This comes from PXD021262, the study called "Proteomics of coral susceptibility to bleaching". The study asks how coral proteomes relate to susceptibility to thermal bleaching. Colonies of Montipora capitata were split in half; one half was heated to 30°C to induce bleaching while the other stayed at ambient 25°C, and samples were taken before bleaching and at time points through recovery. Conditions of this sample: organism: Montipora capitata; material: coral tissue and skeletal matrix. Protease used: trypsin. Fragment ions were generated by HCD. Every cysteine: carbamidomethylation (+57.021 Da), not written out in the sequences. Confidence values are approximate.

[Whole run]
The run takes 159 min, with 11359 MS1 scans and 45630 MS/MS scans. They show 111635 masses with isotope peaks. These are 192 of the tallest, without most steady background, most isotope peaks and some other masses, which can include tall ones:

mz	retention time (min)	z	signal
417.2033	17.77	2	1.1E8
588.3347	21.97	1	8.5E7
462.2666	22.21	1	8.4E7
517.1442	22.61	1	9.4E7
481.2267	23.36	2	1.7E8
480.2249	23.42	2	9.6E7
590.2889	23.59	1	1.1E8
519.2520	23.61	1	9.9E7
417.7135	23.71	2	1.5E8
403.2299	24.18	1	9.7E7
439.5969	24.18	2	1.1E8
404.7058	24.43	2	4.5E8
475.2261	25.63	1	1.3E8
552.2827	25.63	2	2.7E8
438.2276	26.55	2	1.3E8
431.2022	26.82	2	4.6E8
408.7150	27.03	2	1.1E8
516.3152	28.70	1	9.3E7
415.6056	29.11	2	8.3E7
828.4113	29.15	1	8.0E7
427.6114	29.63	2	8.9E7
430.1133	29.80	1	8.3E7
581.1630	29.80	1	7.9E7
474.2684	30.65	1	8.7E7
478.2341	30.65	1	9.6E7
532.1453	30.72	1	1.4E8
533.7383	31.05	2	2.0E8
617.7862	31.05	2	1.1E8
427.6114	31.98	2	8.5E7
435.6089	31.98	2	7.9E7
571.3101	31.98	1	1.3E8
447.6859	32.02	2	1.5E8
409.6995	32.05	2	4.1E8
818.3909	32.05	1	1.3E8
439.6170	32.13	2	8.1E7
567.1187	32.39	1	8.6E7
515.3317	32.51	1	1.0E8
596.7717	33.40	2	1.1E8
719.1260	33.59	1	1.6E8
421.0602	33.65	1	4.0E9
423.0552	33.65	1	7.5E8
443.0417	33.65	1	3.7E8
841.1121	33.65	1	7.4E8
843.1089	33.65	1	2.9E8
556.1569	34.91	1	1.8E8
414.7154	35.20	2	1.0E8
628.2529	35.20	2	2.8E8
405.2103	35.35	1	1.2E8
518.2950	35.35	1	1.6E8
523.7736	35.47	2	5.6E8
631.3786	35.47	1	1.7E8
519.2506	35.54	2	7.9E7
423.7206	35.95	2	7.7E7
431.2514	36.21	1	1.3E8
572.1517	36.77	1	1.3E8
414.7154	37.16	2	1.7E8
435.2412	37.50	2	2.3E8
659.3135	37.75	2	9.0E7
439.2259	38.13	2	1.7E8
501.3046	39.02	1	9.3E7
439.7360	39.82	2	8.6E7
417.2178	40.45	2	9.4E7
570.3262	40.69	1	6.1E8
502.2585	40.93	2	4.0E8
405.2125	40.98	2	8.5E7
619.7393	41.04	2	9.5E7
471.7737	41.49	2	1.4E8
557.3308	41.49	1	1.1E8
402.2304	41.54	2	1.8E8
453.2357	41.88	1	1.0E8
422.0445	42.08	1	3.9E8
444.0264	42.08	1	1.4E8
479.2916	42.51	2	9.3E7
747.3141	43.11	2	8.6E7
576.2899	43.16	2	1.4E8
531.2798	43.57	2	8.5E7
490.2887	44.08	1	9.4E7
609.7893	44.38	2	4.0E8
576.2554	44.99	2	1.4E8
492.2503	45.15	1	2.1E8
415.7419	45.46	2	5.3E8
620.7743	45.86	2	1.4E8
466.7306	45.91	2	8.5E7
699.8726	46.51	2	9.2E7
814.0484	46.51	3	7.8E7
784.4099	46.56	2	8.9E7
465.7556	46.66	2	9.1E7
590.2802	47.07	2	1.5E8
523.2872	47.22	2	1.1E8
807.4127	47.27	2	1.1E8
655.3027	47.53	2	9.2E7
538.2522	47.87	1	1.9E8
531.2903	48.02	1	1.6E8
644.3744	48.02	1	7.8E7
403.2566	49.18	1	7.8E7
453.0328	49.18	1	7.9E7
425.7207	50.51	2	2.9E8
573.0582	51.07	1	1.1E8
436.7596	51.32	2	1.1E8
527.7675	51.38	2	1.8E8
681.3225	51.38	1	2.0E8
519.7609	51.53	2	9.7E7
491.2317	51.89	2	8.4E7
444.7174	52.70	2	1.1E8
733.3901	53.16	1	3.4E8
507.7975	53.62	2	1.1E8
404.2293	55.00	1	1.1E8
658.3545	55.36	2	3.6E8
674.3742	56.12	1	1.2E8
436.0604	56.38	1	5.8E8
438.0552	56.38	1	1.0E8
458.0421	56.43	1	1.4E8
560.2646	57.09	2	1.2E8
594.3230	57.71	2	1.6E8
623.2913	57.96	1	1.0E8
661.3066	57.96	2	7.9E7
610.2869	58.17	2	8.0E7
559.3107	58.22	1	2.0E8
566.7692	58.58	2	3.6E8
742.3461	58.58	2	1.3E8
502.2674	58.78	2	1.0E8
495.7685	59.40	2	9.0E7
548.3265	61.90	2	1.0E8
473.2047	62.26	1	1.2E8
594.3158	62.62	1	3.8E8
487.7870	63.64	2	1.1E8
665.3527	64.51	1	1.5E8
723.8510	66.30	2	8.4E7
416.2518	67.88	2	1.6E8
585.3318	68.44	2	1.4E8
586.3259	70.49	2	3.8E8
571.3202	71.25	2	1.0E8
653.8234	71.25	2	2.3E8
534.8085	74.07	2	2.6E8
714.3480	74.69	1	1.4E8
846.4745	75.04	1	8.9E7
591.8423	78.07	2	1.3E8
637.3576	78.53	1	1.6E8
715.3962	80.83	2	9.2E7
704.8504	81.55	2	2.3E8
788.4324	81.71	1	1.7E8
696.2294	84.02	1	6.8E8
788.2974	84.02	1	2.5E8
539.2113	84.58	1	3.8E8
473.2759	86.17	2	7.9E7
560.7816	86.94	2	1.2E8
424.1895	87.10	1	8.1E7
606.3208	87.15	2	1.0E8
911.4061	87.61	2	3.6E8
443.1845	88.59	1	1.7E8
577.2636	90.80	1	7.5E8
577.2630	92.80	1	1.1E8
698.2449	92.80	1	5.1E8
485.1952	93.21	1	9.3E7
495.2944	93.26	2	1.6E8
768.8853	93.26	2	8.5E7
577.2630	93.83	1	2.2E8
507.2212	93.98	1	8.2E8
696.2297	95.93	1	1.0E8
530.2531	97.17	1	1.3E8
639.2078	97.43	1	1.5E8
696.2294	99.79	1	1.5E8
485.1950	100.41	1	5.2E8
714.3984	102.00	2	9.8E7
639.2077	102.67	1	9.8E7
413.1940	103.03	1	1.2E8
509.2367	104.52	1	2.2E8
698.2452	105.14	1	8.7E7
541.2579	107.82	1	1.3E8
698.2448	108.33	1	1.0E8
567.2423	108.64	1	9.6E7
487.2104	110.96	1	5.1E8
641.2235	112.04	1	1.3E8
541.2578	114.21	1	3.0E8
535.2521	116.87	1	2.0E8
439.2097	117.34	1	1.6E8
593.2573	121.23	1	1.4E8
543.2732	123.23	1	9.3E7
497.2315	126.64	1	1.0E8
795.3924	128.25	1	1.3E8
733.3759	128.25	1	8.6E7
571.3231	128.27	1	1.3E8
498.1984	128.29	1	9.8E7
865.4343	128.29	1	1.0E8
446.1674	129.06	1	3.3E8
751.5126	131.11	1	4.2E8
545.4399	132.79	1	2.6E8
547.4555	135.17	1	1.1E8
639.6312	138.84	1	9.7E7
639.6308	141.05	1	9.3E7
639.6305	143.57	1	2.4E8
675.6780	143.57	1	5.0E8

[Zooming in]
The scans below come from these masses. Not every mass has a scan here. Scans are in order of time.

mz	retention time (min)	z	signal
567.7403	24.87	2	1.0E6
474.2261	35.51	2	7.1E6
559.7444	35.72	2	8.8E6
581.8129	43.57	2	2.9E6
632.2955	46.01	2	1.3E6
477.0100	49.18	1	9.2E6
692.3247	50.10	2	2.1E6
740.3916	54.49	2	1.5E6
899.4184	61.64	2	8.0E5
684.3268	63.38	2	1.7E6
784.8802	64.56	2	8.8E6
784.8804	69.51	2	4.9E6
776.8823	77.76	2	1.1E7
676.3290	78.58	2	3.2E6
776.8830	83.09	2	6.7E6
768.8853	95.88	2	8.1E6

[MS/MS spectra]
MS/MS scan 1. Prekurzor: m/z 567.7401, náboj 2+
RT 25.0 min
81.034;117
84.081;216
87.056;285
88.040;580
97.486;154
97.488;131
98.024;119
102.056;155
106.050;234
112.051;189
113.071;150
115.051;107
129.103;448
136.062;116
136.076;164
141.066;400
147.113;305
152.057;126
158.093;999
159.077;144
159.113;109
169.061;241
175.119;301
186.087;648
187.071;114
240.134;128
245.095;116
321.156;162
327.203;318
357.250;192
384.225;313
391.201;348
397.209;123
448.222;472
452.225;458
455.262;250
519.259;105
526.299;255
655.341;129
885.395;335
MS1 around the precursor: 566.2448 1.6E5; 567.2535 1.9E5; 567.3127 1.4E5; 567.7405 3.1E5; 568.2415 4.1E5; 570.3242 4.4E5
Suggested sequence: NADDEAAGPM[Oxidation]K (fairly high); alternatively NADDEAAGP[Oxidation]MK (very low)
Positional isomers that this scan does not fully resolve.
Assignments (first sequence):
Imm-K-NH3	84.081
a1+	87.056
Imm-D	88.040
Imm-E	102.056
y1-H2O+	129.103
y1+	147.113
a2+	158.093
b2-NH3+	169.061
b2+	186.087
y3-CH4SO+	327.203
y4-CH4SO+	384.225
y3+	391.201
y4+	448.222
y5-CH4SO+	455.262
y5+	519.259
y6-CH4SO+	526.299
y7-CH4SO+	655.341
y9-CH4SO+	885.395

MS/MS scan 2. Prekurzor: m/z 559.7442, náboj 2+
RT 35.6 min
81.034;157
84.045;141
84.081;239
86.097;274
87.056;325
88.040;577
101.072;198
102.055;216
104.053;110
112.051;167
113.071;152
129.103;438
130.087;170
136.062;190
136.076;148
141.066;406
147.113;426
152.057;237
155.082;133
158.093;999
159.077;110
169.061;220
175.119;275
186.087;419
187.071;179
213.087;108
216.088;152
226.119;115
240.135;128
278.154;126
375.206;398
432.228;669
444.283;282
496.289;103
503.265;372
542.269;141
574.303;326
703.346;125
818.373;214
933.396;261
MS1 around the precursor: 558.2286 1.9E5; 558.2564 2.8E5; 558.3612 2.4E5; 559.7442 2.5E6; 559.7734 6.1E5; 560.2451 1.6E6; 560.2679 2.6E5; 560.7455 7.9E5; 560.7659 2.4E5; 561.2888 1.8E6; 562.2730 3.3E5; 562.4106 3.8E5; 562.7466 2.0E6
Against scan 1, the neutral mass is about 15.99 Da lighter. Shared peaks include scan 1's b2+ and y1+. Moved by the same mass: scan 1's y3+ to 375.206, y4+ to 432.228, y5+ to 503.265.
Suggested sequence: NADDEAAGPMK (high)
Assignments:
Imm-E-H2O	84.045
Imm-K-NH3	84.081
a1+	87.056
Imm-D	88.040
Imm-E	102.055
Imm-M	104.053
y1-H2O+	129.103
y1-NH3+	130.087
y1+	147.113
internal GP	155.082
a2+	158.093
internal AD-CO	159.077
b2-NH3+	169.061
b2+	186.087
internal AD	187.071
internal AGP	226.119
y2+	278.154
y3+	375.206
y4+	432.228
y5+	503.265
y6+	574.303
y7+	703.346
y8+	818.373
y9+	933.396

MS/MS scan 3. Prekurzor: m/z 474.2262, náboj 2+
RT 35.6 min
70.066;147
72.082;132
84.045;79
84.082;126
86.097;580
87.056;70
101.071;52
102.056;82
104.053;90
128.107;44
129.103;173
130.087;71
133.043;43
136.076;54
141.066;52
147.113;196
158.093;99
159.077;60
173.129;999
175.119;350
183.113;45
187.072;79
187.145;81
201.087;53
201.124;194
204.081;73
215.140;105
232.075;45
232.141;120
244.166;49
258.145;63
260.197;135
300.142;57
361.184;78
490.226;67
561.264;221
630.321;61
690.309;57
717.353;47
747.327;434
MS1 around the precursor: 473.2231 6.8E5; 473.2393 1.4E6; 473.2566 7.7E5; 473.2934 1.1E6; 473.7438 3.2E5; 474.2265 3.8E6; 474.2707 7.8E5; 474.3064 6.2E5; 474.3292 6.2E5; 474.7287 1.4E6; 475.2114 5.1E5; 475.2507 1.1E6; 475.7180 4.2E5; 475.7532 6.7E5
Suggested sequence: SLGEAEEGR (high)
Assignments:
Imm-E-H2O	84.045
Imm-L/I	86.097
Imm-E	102.056
y1-NH3+	158.093
internal GE-CO	159.077
a2+	173.129
y1+	175.119
b2-H2O+	183.113
internal GE	187.072
internal EA	201.087
b2+	201.124
y2+	232.141
b3+	258.145
y3+	361.184
y4+	490.226
y5+	561.264
y6+	690.309
y7+	747.327

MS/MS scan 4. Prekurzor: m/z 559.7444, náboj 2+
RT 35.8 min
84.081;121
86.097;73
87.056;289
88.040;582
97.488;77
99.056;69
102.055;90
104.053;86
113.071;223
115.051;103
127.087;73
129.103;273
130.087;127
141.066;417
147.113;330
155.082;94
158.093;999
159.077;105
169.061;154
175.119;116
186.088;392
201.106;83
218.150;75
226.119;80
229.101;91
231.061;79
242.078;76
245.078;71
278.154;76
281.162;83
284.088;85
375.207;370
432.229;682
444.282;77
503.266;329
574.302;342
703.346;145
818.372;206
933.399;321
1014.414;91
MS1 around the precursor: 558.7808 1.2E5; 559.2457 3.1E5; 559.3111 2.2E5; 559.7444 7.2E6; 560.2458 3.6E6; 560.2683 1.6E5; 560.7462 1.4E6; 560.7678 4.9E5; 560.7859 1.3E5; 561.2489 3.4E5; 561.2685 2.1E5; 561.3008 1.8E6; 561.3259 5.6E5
Same precursor as scan 2 and at about the same time. Shared peaks include that scan's y2+, y3+, y4+, y5+, y6+, y7+, y8+ and y9+.
Suggested sequence: NADDEAAGPMK (high)
Assignments:
Imm-K-NH3	84.081
a1+	87.056
Imm-D	88.040
Imm-E	102.055
Imm-M	104.053
internal GP-CO	127.087
y1-H2O+	129.103
y1-NH3+	130.087
y1+	147.113
internal GP	155.082
a2+	158.093
b2-NH3+	169.061
b2+	186.088
internal PM-CO	201.106
internal AGP	226.119
internal PM	229.101
internal DD	231.061
internal DE	245.078
y2+	278.154
b3-NH3+	284.088
y3+	375.207
y4+	432.229
y5+	503.266
y6+	574.302
y7+	703.346
y8+	818.372
y9+	933.399

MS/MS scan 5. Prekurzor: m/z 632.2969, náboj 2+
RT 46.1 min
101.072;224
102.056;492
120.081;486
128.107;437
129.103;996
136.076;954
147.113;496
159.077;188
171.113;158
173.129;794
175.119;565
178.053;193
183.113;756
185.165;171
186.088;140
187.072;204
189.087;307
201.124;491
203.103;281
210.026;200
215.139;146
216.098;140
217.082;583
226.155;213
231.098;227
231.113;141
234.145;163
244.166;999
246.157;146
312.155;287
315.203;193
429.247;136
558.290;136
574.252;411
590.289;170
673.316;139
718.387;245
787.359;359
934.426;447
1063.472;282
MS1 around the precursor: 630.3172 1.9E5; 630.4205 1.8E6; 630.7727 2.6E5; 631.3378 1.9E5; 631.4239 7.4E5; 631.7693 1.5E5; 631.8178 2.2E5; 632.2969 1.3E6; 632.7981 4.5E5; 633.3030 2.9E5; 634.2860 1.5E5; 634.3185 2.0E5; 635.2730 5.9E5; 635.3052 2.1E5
Suggested sequence: VTEFNDENAPK (high)
Assignments:
Imm-E	102.056
Imm-F	120.081
y1-H2O+	129.103
y1+	147.113
a2+	173.129
b2-H2O+	183.113
internal NA	186.088
b2+	201.124
internal TE-CO	203.103
y2-H2O+	226.155
internal TE	231.098
y2+	244.166
b3-H2O+	312.155
y3+	315.203
y4+	429.247
y5+	558.290
b5-NH3+	574.252
y6+	673.316
y7+	787.359
y8+	934.426
y9+	1063.472

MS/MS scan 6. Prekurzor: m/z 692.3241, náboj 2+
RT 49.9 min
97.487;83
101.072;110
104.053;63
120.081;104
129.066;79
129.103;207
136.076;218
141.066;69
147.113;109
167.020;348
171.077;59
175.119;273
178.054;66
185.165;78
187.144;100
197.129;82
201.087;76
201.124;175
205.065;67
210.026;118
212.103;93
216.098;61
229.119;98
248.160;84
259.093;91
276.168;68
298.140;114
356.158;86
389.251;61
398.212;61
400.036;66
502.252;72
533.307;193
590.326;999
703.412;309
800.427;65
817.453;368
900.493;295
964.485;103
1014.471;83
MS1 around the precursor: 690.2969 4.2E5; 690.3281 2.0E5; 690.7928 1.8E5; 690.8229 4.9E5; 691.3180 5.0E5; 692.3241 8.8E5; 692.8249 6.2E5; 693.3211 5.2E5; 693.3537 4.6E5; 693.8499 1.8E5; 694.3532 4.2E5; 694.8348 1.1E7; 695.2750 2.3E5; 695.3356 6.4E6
Suggested sequence: AGSGM[Oxidation]M[Oxidation]NLGGSLTR (high)
Assignments:
a2+	101.072
Imm-M	104.053
b2+	129.066
y1+	175.119
internal SL	201.124
internal GM[Oxidation]	205.065
b3+	216.098
y2+	276.168
b5-CH4SO+	356.158
y3+	389.251
y5+	533.307
y6+	590.326
y7+	703.412
y8-NH3+	800.427
y8+	817.453
y9-CH4SO+	900.493
y9+	964.485

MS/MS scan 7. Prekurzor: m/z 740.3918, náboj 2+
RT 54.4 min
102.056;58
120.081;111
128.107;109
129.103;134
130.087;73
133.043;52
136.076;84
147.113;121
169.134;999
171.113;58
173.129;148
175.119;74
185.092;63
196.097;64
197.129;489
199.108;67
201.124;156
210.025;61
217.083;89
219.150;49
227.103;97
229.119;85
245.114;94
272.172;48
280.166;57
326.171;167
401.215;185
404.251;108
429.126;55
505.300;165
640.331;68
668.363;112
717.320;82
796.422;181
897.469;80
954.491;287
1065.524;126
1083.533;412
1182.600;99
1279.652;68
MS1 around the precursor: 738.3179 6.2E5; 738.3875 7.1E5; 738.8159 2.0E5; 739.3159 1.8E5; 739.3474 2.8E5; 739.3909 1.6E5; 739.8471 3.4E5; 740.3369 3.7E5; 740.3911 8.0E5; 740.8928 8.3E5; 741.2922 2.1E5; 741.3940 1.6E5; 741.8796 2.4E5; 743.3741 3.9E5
Suggested sequence: VTPVEGTGAYTGTVK (high)
Assignments:
Imm-E	102.056
y1-H2O+	129.103
y1-NH3+	130.087
Imm-Y	136.076
y1+	147.113
internal PV-CO	169.134
internal TP-CO	171.113
a2+	173.129
internal PV	197.129
internal TP	199.108
b2+	201.124
internal VE	229.119
b3-H2O+	280.166
internal PVE	326.171
y4+	404.251
y5+	505.300
y13++	640.331
y6+	668.363
y8+	796.422
y9+	897.469
y10+	954.491
y11-H2O+	1065.524
y11+	1083.533
y12+	1182.600
y13+	1279.652

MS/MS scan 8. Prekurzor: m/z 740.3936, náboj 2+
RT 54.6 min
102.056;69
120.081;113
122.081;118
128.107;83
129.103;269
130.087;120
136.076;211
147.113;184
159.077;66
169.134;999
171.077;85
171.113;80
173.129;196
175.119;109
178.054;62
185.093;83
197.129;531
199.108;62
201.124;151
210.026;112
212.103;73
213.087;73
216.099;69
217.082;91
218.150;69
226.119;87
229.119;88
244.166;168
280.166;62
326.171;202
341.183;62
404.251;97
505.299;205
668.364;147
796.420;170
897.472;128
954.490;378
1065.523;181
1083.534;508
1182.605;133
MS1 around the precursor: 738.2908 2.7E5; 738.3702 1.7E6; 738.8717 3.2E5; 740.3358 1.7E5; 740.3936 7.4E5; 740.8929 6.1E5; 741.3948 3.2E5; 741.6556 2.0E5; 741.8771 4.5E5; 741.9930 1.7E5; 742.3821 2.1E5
The same precursor as scan 7 and at about the same time. Recurring here: that scan's y4+, y5+, y6+, y8+, y9+, y10+, y11+ and y12+.
Suggested sequence: VTPVEGTGAYTGTVK (high)
Assignments:
Imm-E	102.056
y1-H2O+	129.103
y1-NH3+	130.087
Imm-Y	136.076
y1+	147.113
internal GT	159.077
internal PV-CO	169.134
internal TP-CO	171.113
a2+	173.129
internal PV	197.129
internal TP	199.108
b2+	201.124
internal GTG	216.099
internal VE	229.119
b3-H2O+	280.166
internal PVE	326.171
y4+	404.251
y5+	505.299
y6+	668.364
y8+	796.420
y9+	897.472
y10+	954.490
y11-H2O+	1065.523
y11+	1083.534
y12+	1182.605

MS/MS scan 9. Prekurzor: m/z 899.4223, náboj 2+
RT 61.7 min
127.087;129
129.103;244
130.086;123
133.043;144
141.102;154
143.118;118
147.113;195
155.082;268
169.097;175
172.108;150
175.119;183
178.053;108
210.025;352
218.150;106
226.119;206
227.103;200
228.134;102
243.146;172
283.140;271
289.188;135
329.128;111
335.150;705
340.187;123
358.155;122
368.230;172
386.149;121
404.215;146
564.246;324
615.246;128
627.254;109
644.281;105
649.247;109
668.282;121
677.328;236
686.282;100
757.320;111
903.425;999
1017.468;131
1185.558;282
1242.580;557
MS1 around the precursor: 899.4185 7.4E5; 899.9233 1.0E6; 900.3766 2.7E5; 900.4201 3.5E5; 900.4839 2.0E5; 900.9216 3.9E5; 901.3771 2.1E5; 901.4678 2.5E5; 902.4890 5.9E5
Suggested sequence: GLGPACGPANPELCDAAK (high)
Assignments:
internal GP-CO	127.087
y1-H2O+	129.103
y1-NH3+	130.086
Imm-C(cam)	133.043
internal PA-CO	141.102
a2+	143.118
y1+	147.113
internal GP	155.082
internal PA	169.097
y2+	218.150
internal GPA	226.119
internal PE	227.103
b3+	228.134
internal PAN	283.140
y3+	289.188
internal PAC	329.128
internal PEL	340.187
internal GPAC	386.149
y4+	404.215
y5+	564.246
internal PELCD	615.246
y6+	677.328
internal PELCDA	686.282
y8+	903.425
y9+	1017.468
y11+	1185.558
y12+	1242.580

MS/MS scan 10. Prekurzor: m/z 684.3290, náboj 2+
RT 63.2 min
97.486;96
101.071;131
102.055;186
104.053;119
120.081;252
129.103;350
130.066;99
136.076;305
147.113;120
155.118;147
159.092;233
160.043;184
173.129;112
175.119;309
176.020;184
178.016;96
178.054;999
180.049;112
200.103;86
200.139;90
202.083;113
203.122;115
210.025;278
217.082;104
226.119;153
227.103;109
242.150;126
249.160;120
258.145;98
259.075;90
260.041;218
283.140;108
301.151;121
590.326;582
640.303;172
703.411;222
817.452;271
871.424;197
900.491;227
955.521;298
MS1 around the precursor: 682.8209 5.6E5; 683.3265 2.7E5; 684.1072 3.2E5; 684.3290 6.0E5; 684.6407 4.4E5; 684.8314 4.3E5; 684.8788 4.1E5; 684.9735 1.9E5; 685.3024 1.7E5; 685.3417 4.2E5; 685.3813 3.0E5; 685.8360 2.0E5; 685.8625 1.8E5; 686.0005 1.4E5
Suggested sequence: AGSGMM[Oxidation]NLGGSLTR (low); alternatively AGSGM[Oxidation]MNLGGSLTR (very low)
Positional isomers that this scan does not fully resolve.
Assignments (first sequence):
a2+	101.071
Imm-M	104.053
y1+	175.119
internal GSG	202.083
internal GSL	258.145
y6+	590.326
y13-NH3++	640.303
y7+	703.411
y8+	817.452
y9-CH4SO+	900.491

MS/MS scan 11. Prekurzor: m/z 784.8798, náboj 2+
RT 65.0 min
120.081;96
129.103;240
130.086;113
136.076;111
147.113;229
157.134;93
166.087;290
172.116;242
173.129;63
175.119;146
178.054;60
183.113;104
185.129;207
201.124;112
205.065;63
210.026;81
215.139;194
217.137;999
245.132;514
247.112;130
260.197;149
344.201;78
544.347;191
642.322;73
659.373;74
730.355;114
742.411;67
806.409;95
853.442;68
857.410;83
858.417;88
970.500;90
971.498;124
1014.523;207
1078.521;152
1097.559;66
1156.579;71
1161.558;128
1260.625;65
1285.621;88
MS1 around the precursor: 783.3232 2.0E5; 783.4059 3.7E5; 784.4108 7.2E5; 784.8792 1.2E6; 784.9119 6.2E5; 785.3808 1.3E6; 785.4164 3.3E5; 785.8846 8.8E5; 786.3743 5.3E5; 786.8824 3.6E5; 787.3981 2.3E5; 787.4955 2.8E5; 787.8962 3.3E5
Suggested sequence: MIVM[Oxidation]GSQM[Oxidation]DGNLLK (high)
Assignments:
y1-H2O+	129.103
y1-NH3+	130.086
y1+	147.113
internal M[Oxidation]G	205.065
a2+	217.137
b2+	245.132
internal VM[Oxidation]	247.112
y2+	260.197
b3+	344.201
y5+	544.347
y6+	659.373
y7-CH4SO+	742.411
y7+	806.409
y10-CH4SO+	1014.523
y10+	1078.521
y11-CH4SO+	1161.558
y12-CH4SO+	1260.625

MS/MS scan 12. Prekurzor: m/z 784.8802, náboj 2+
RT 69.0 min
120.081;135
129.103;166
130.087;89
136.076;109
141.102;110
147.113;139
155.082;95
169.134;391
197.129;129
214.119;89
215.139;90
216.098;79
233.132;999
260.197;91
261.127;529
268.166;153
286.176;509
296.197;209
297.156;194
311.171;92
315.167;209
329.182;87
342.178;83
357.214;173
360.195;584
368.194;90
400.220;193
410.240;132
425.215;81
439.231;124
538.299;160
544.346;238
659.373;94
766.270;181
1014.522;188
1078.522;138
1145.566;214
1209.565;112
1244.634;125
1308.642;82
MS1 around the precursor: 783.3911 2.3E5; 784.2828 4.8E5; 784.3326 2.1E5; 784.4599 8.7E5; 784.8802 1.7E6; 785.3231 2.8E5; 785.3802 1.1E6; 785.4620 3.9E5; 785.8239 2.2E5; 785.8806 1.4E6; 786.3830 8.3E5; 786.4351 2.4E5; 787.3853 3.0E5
Same precursor as scan 11, but 4 min later. A modification may sit on another residue here, which would move the fragments between the two sites. The peaks in common include scan 11's y1+, y2+, y5+, y6+ and y10+.
Suggested sequence: M[Oxidation]IVMGSQM[Oxidation]DGNLLK (high)
Assignments:
y1-H2O+	129.103
y1-NH3+	130.087
y1+	147.113
b2-CH4SO+	197.129
internal SQ	216.098
a2+	233.132
y2+	260.197
b2+	261.127
b3-CH4SO+	296.197
b3+	360.195
y5+	544.346
y6+	659.373
y10-CH4SO+	1014.522
y10+	1078.522
y11-CH4SO+	1145.566
y11+	1209.565
y12-CH4SO+	1244.634
y12+	1308.642

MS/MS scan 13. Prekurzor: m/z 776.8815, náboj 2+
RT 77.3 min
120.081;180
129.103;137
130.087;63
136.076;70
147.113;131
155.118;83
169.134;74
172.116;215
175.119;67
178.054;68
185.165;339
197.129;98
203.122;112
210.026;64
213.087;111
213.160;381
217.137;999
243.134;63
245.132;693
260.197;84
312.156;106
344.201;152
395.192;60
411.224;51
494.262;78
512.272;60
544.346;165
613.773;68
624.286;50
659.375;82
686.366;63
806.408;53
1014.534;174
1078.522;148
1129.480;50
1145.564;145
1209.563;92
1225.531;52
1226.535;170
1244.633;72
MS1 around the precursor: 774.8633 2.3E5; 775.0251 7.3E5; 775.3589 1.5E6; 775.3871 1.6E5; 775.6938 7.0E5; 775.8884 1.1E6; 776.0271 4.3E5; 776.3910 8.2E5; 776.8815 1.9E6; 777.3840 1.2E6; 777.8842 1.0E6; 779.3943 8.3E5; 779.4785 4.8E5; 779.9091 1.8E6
Compared with scan 11, the neutral mass is about 16.00 Da lighter. Recurring here: that scan's b2+, b3+, y1+, y2+, y5+, y6+, y7+ and y10+.
Suggested sequence: MIVMGSQM[Oxidation]DGNLLK (high)
Assignments:
y1-H2O+	129.103
y1-NH3+	130.087
y1+	147.113
internal IV-CO	185.165
internal IV	213.160
a2+	217.137
b2+	245.132
y2+	260.197
b3+	344.201
y7-NH3++	395.192
y5+	544.346
y6+	659.375
y7+	806.408
y10+	1078.522
y11-CH4SO+	1145.564
y11+	1209.563
y12-CH4SO+	1244.633

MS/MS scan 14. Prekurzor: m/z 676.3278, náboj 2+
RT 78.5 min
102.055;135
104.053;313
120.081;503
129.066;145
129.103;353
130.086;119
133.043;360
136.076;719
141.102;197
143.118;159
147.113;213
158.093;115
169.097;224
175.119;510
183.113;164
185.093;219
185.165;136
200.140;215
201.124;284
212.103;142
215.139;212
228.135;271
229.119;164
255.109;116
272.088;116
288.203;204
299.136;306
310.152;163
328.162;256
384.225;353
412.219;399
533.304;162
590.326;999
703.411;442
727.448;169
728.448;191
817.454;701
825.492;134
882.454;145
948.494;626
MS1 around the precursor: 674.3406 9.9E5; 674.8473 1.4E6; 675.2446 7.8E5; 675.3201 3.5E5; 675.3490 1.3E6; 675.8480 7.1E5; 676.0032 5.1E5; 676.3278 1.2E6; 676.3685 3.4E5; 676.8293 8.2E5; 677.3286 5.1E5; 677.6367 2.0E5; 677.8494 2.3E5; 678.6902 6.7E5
Compared with scan 6, the neutral mass is about 31.99 Da lighter. Recurring here: that scan's b2+, y1+, y5+, y6+, y7+ and y8+.
Suggested sequence: AGSGMMNLGGSLTR (high)
Assignments:
Imm-M	104.053
b2+	129.066
y1-NH3+	158.093
y1+	175.119
internal LGG	228.135
b4-H2O+	255.109
y5+	533.304
y6+	590.326
y7+	703.411
y8+	817.454
y9+	948.494

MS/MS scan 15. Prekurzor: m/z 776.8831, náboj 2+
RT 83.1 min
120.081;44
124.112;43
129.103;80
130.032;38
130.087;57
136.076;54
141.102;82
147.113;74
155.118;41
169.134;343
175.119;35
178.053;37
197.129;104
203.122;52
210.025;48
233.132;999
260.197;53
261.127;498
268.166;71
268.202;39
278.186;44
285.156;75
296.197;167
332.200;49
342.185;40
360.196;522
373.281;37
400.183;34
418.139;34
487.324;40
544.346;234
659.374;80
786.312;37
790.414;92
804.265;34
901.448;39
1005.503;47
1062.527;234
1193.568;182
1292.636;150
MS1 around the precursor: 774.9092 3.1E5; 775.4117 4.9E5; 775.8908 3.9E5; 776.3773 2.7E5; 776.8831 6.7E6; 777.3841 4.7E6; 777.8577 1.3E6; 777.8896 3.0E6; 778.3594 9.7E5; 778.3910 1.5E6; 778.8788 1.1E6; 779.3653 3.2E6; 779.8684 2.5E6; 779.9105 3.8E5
Same precursor as scan 13, but 6 min later. A modification may sit on another residue here, which would move the fragments between the two sites. Shared peaks include scan 13's y1+, y2+, y5+ and y6+.
Suggested sequence: M[Oxidation]IVMGSQMDGNLLK (high)
Assignments:
y1-H2O+	129.103
y1-NH3+	130.087
y1+	147.113
b2-CH4SO+	197.129
a2+	233.132
y2+	260.197
b2+	261.127
internal GNL	285.156
b3-CH4SO+	296.197
a3+	332.200
b3-H2O+	342.185
b3+	360.196
y3+	373.281
internal DGNL	400.183
internal MDGN	418.139
y4+	487.324
y5+	544.346
y6+	659.374
y7+	790.414
y8-NH3+	901.448
y9+	1005.503
y10+	1062.527
y11+	1193.568
y12+	1292.636

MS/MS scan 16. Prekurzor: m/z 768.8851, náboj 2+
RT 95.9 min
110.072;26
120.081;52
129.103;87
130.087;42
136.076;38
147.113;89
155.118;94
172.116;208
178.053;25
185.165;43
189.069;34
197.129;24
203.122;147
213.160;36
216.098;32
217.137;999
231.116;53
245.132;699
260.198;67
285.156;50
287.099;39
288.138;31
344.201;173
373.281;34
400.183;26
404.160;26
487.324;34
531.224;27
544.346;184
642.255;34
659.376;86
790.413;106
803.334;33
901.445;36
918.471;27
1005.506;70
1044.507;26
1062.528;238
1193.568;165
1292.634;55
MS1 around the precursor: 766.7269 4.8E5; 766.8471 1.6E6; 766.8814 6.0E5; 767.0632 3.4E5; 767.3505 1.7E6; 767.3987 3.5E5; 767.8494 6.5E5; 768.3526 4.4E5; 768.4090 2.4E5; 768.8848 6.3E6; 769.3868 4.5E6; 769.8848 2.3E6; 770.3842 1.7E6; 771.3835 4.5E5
Against scan 13, this peptide measures about 15.99 Da lighter. Shared peaks include scan 13's b2+, b3+, y1+, y2+, y5+ and y6+. Shifted by that mass: that scan's y7+ to 790.413, y10+ to 1062.528, y11+ to 1193.568.
Suggested sequence: MIVMGSQMDGNLLK (high)
Assignments:
y1-H2O+	129.103
y1-NH3+	130.087
y1+	147.113
internal IV-CO	185.165
internal MG	189.069
internal VM-CO	203.122
internal IV	213.160
internal SQ	216.098
a2+	217.137
internal VM	231.116
b2+	245.132
y2+	260.198
internal GNL	285.156
internal DGN	287.099
internal VMG	288.138
b3+	344.201
y3+	373.281
internal DGNL	400.183
internal MGSQ	404.160
y4+	487.324
y5+	544.346
y6+	659.376
y7+	790.413
y8-NH3+	901.445
y8+	918.471
y9+	1005.506
y10-H2O+	1044.507
y10+	1062.528
y11+	1193.568
y12+	1292.634

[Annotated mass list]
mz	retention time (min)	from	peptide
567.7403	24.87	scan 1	NADDEAAGPM[Oxidation]K (site uncertain)
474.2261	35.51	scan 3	SLGEAEEGR
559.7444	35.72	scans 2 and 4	NADDEAAGPMK
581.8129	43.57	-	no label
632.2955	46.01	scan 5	VTEFNDENAPK
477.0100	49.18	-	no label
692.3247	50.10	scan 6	AGSGM[Oxidation]M[Oxidation]NLGGSLTR
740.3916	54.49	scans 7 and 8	VTPVEGTGAYTGTVK
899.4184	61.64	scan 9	GLGPACGPANPELCDAAK
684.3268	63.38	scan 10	AGSGMM[Oxidation]NLGGSLTR (only a guess)
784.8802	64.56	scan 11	MIVM[Oxidation]GSQM[Oxidation]DGNLLK
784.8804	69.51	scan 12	M[Oxidation]IVMGSQM[Oxidation]DGNLLK
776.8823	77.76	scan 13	MIVMGSQM[Oxidation]DGNLLK
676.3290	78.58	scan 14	AGSGMMNLGGSLTR
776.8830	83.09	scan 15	M[Oxidation]IVMGSQMDGNLLK
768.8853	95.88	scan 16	MIVMGSQMDGNLLK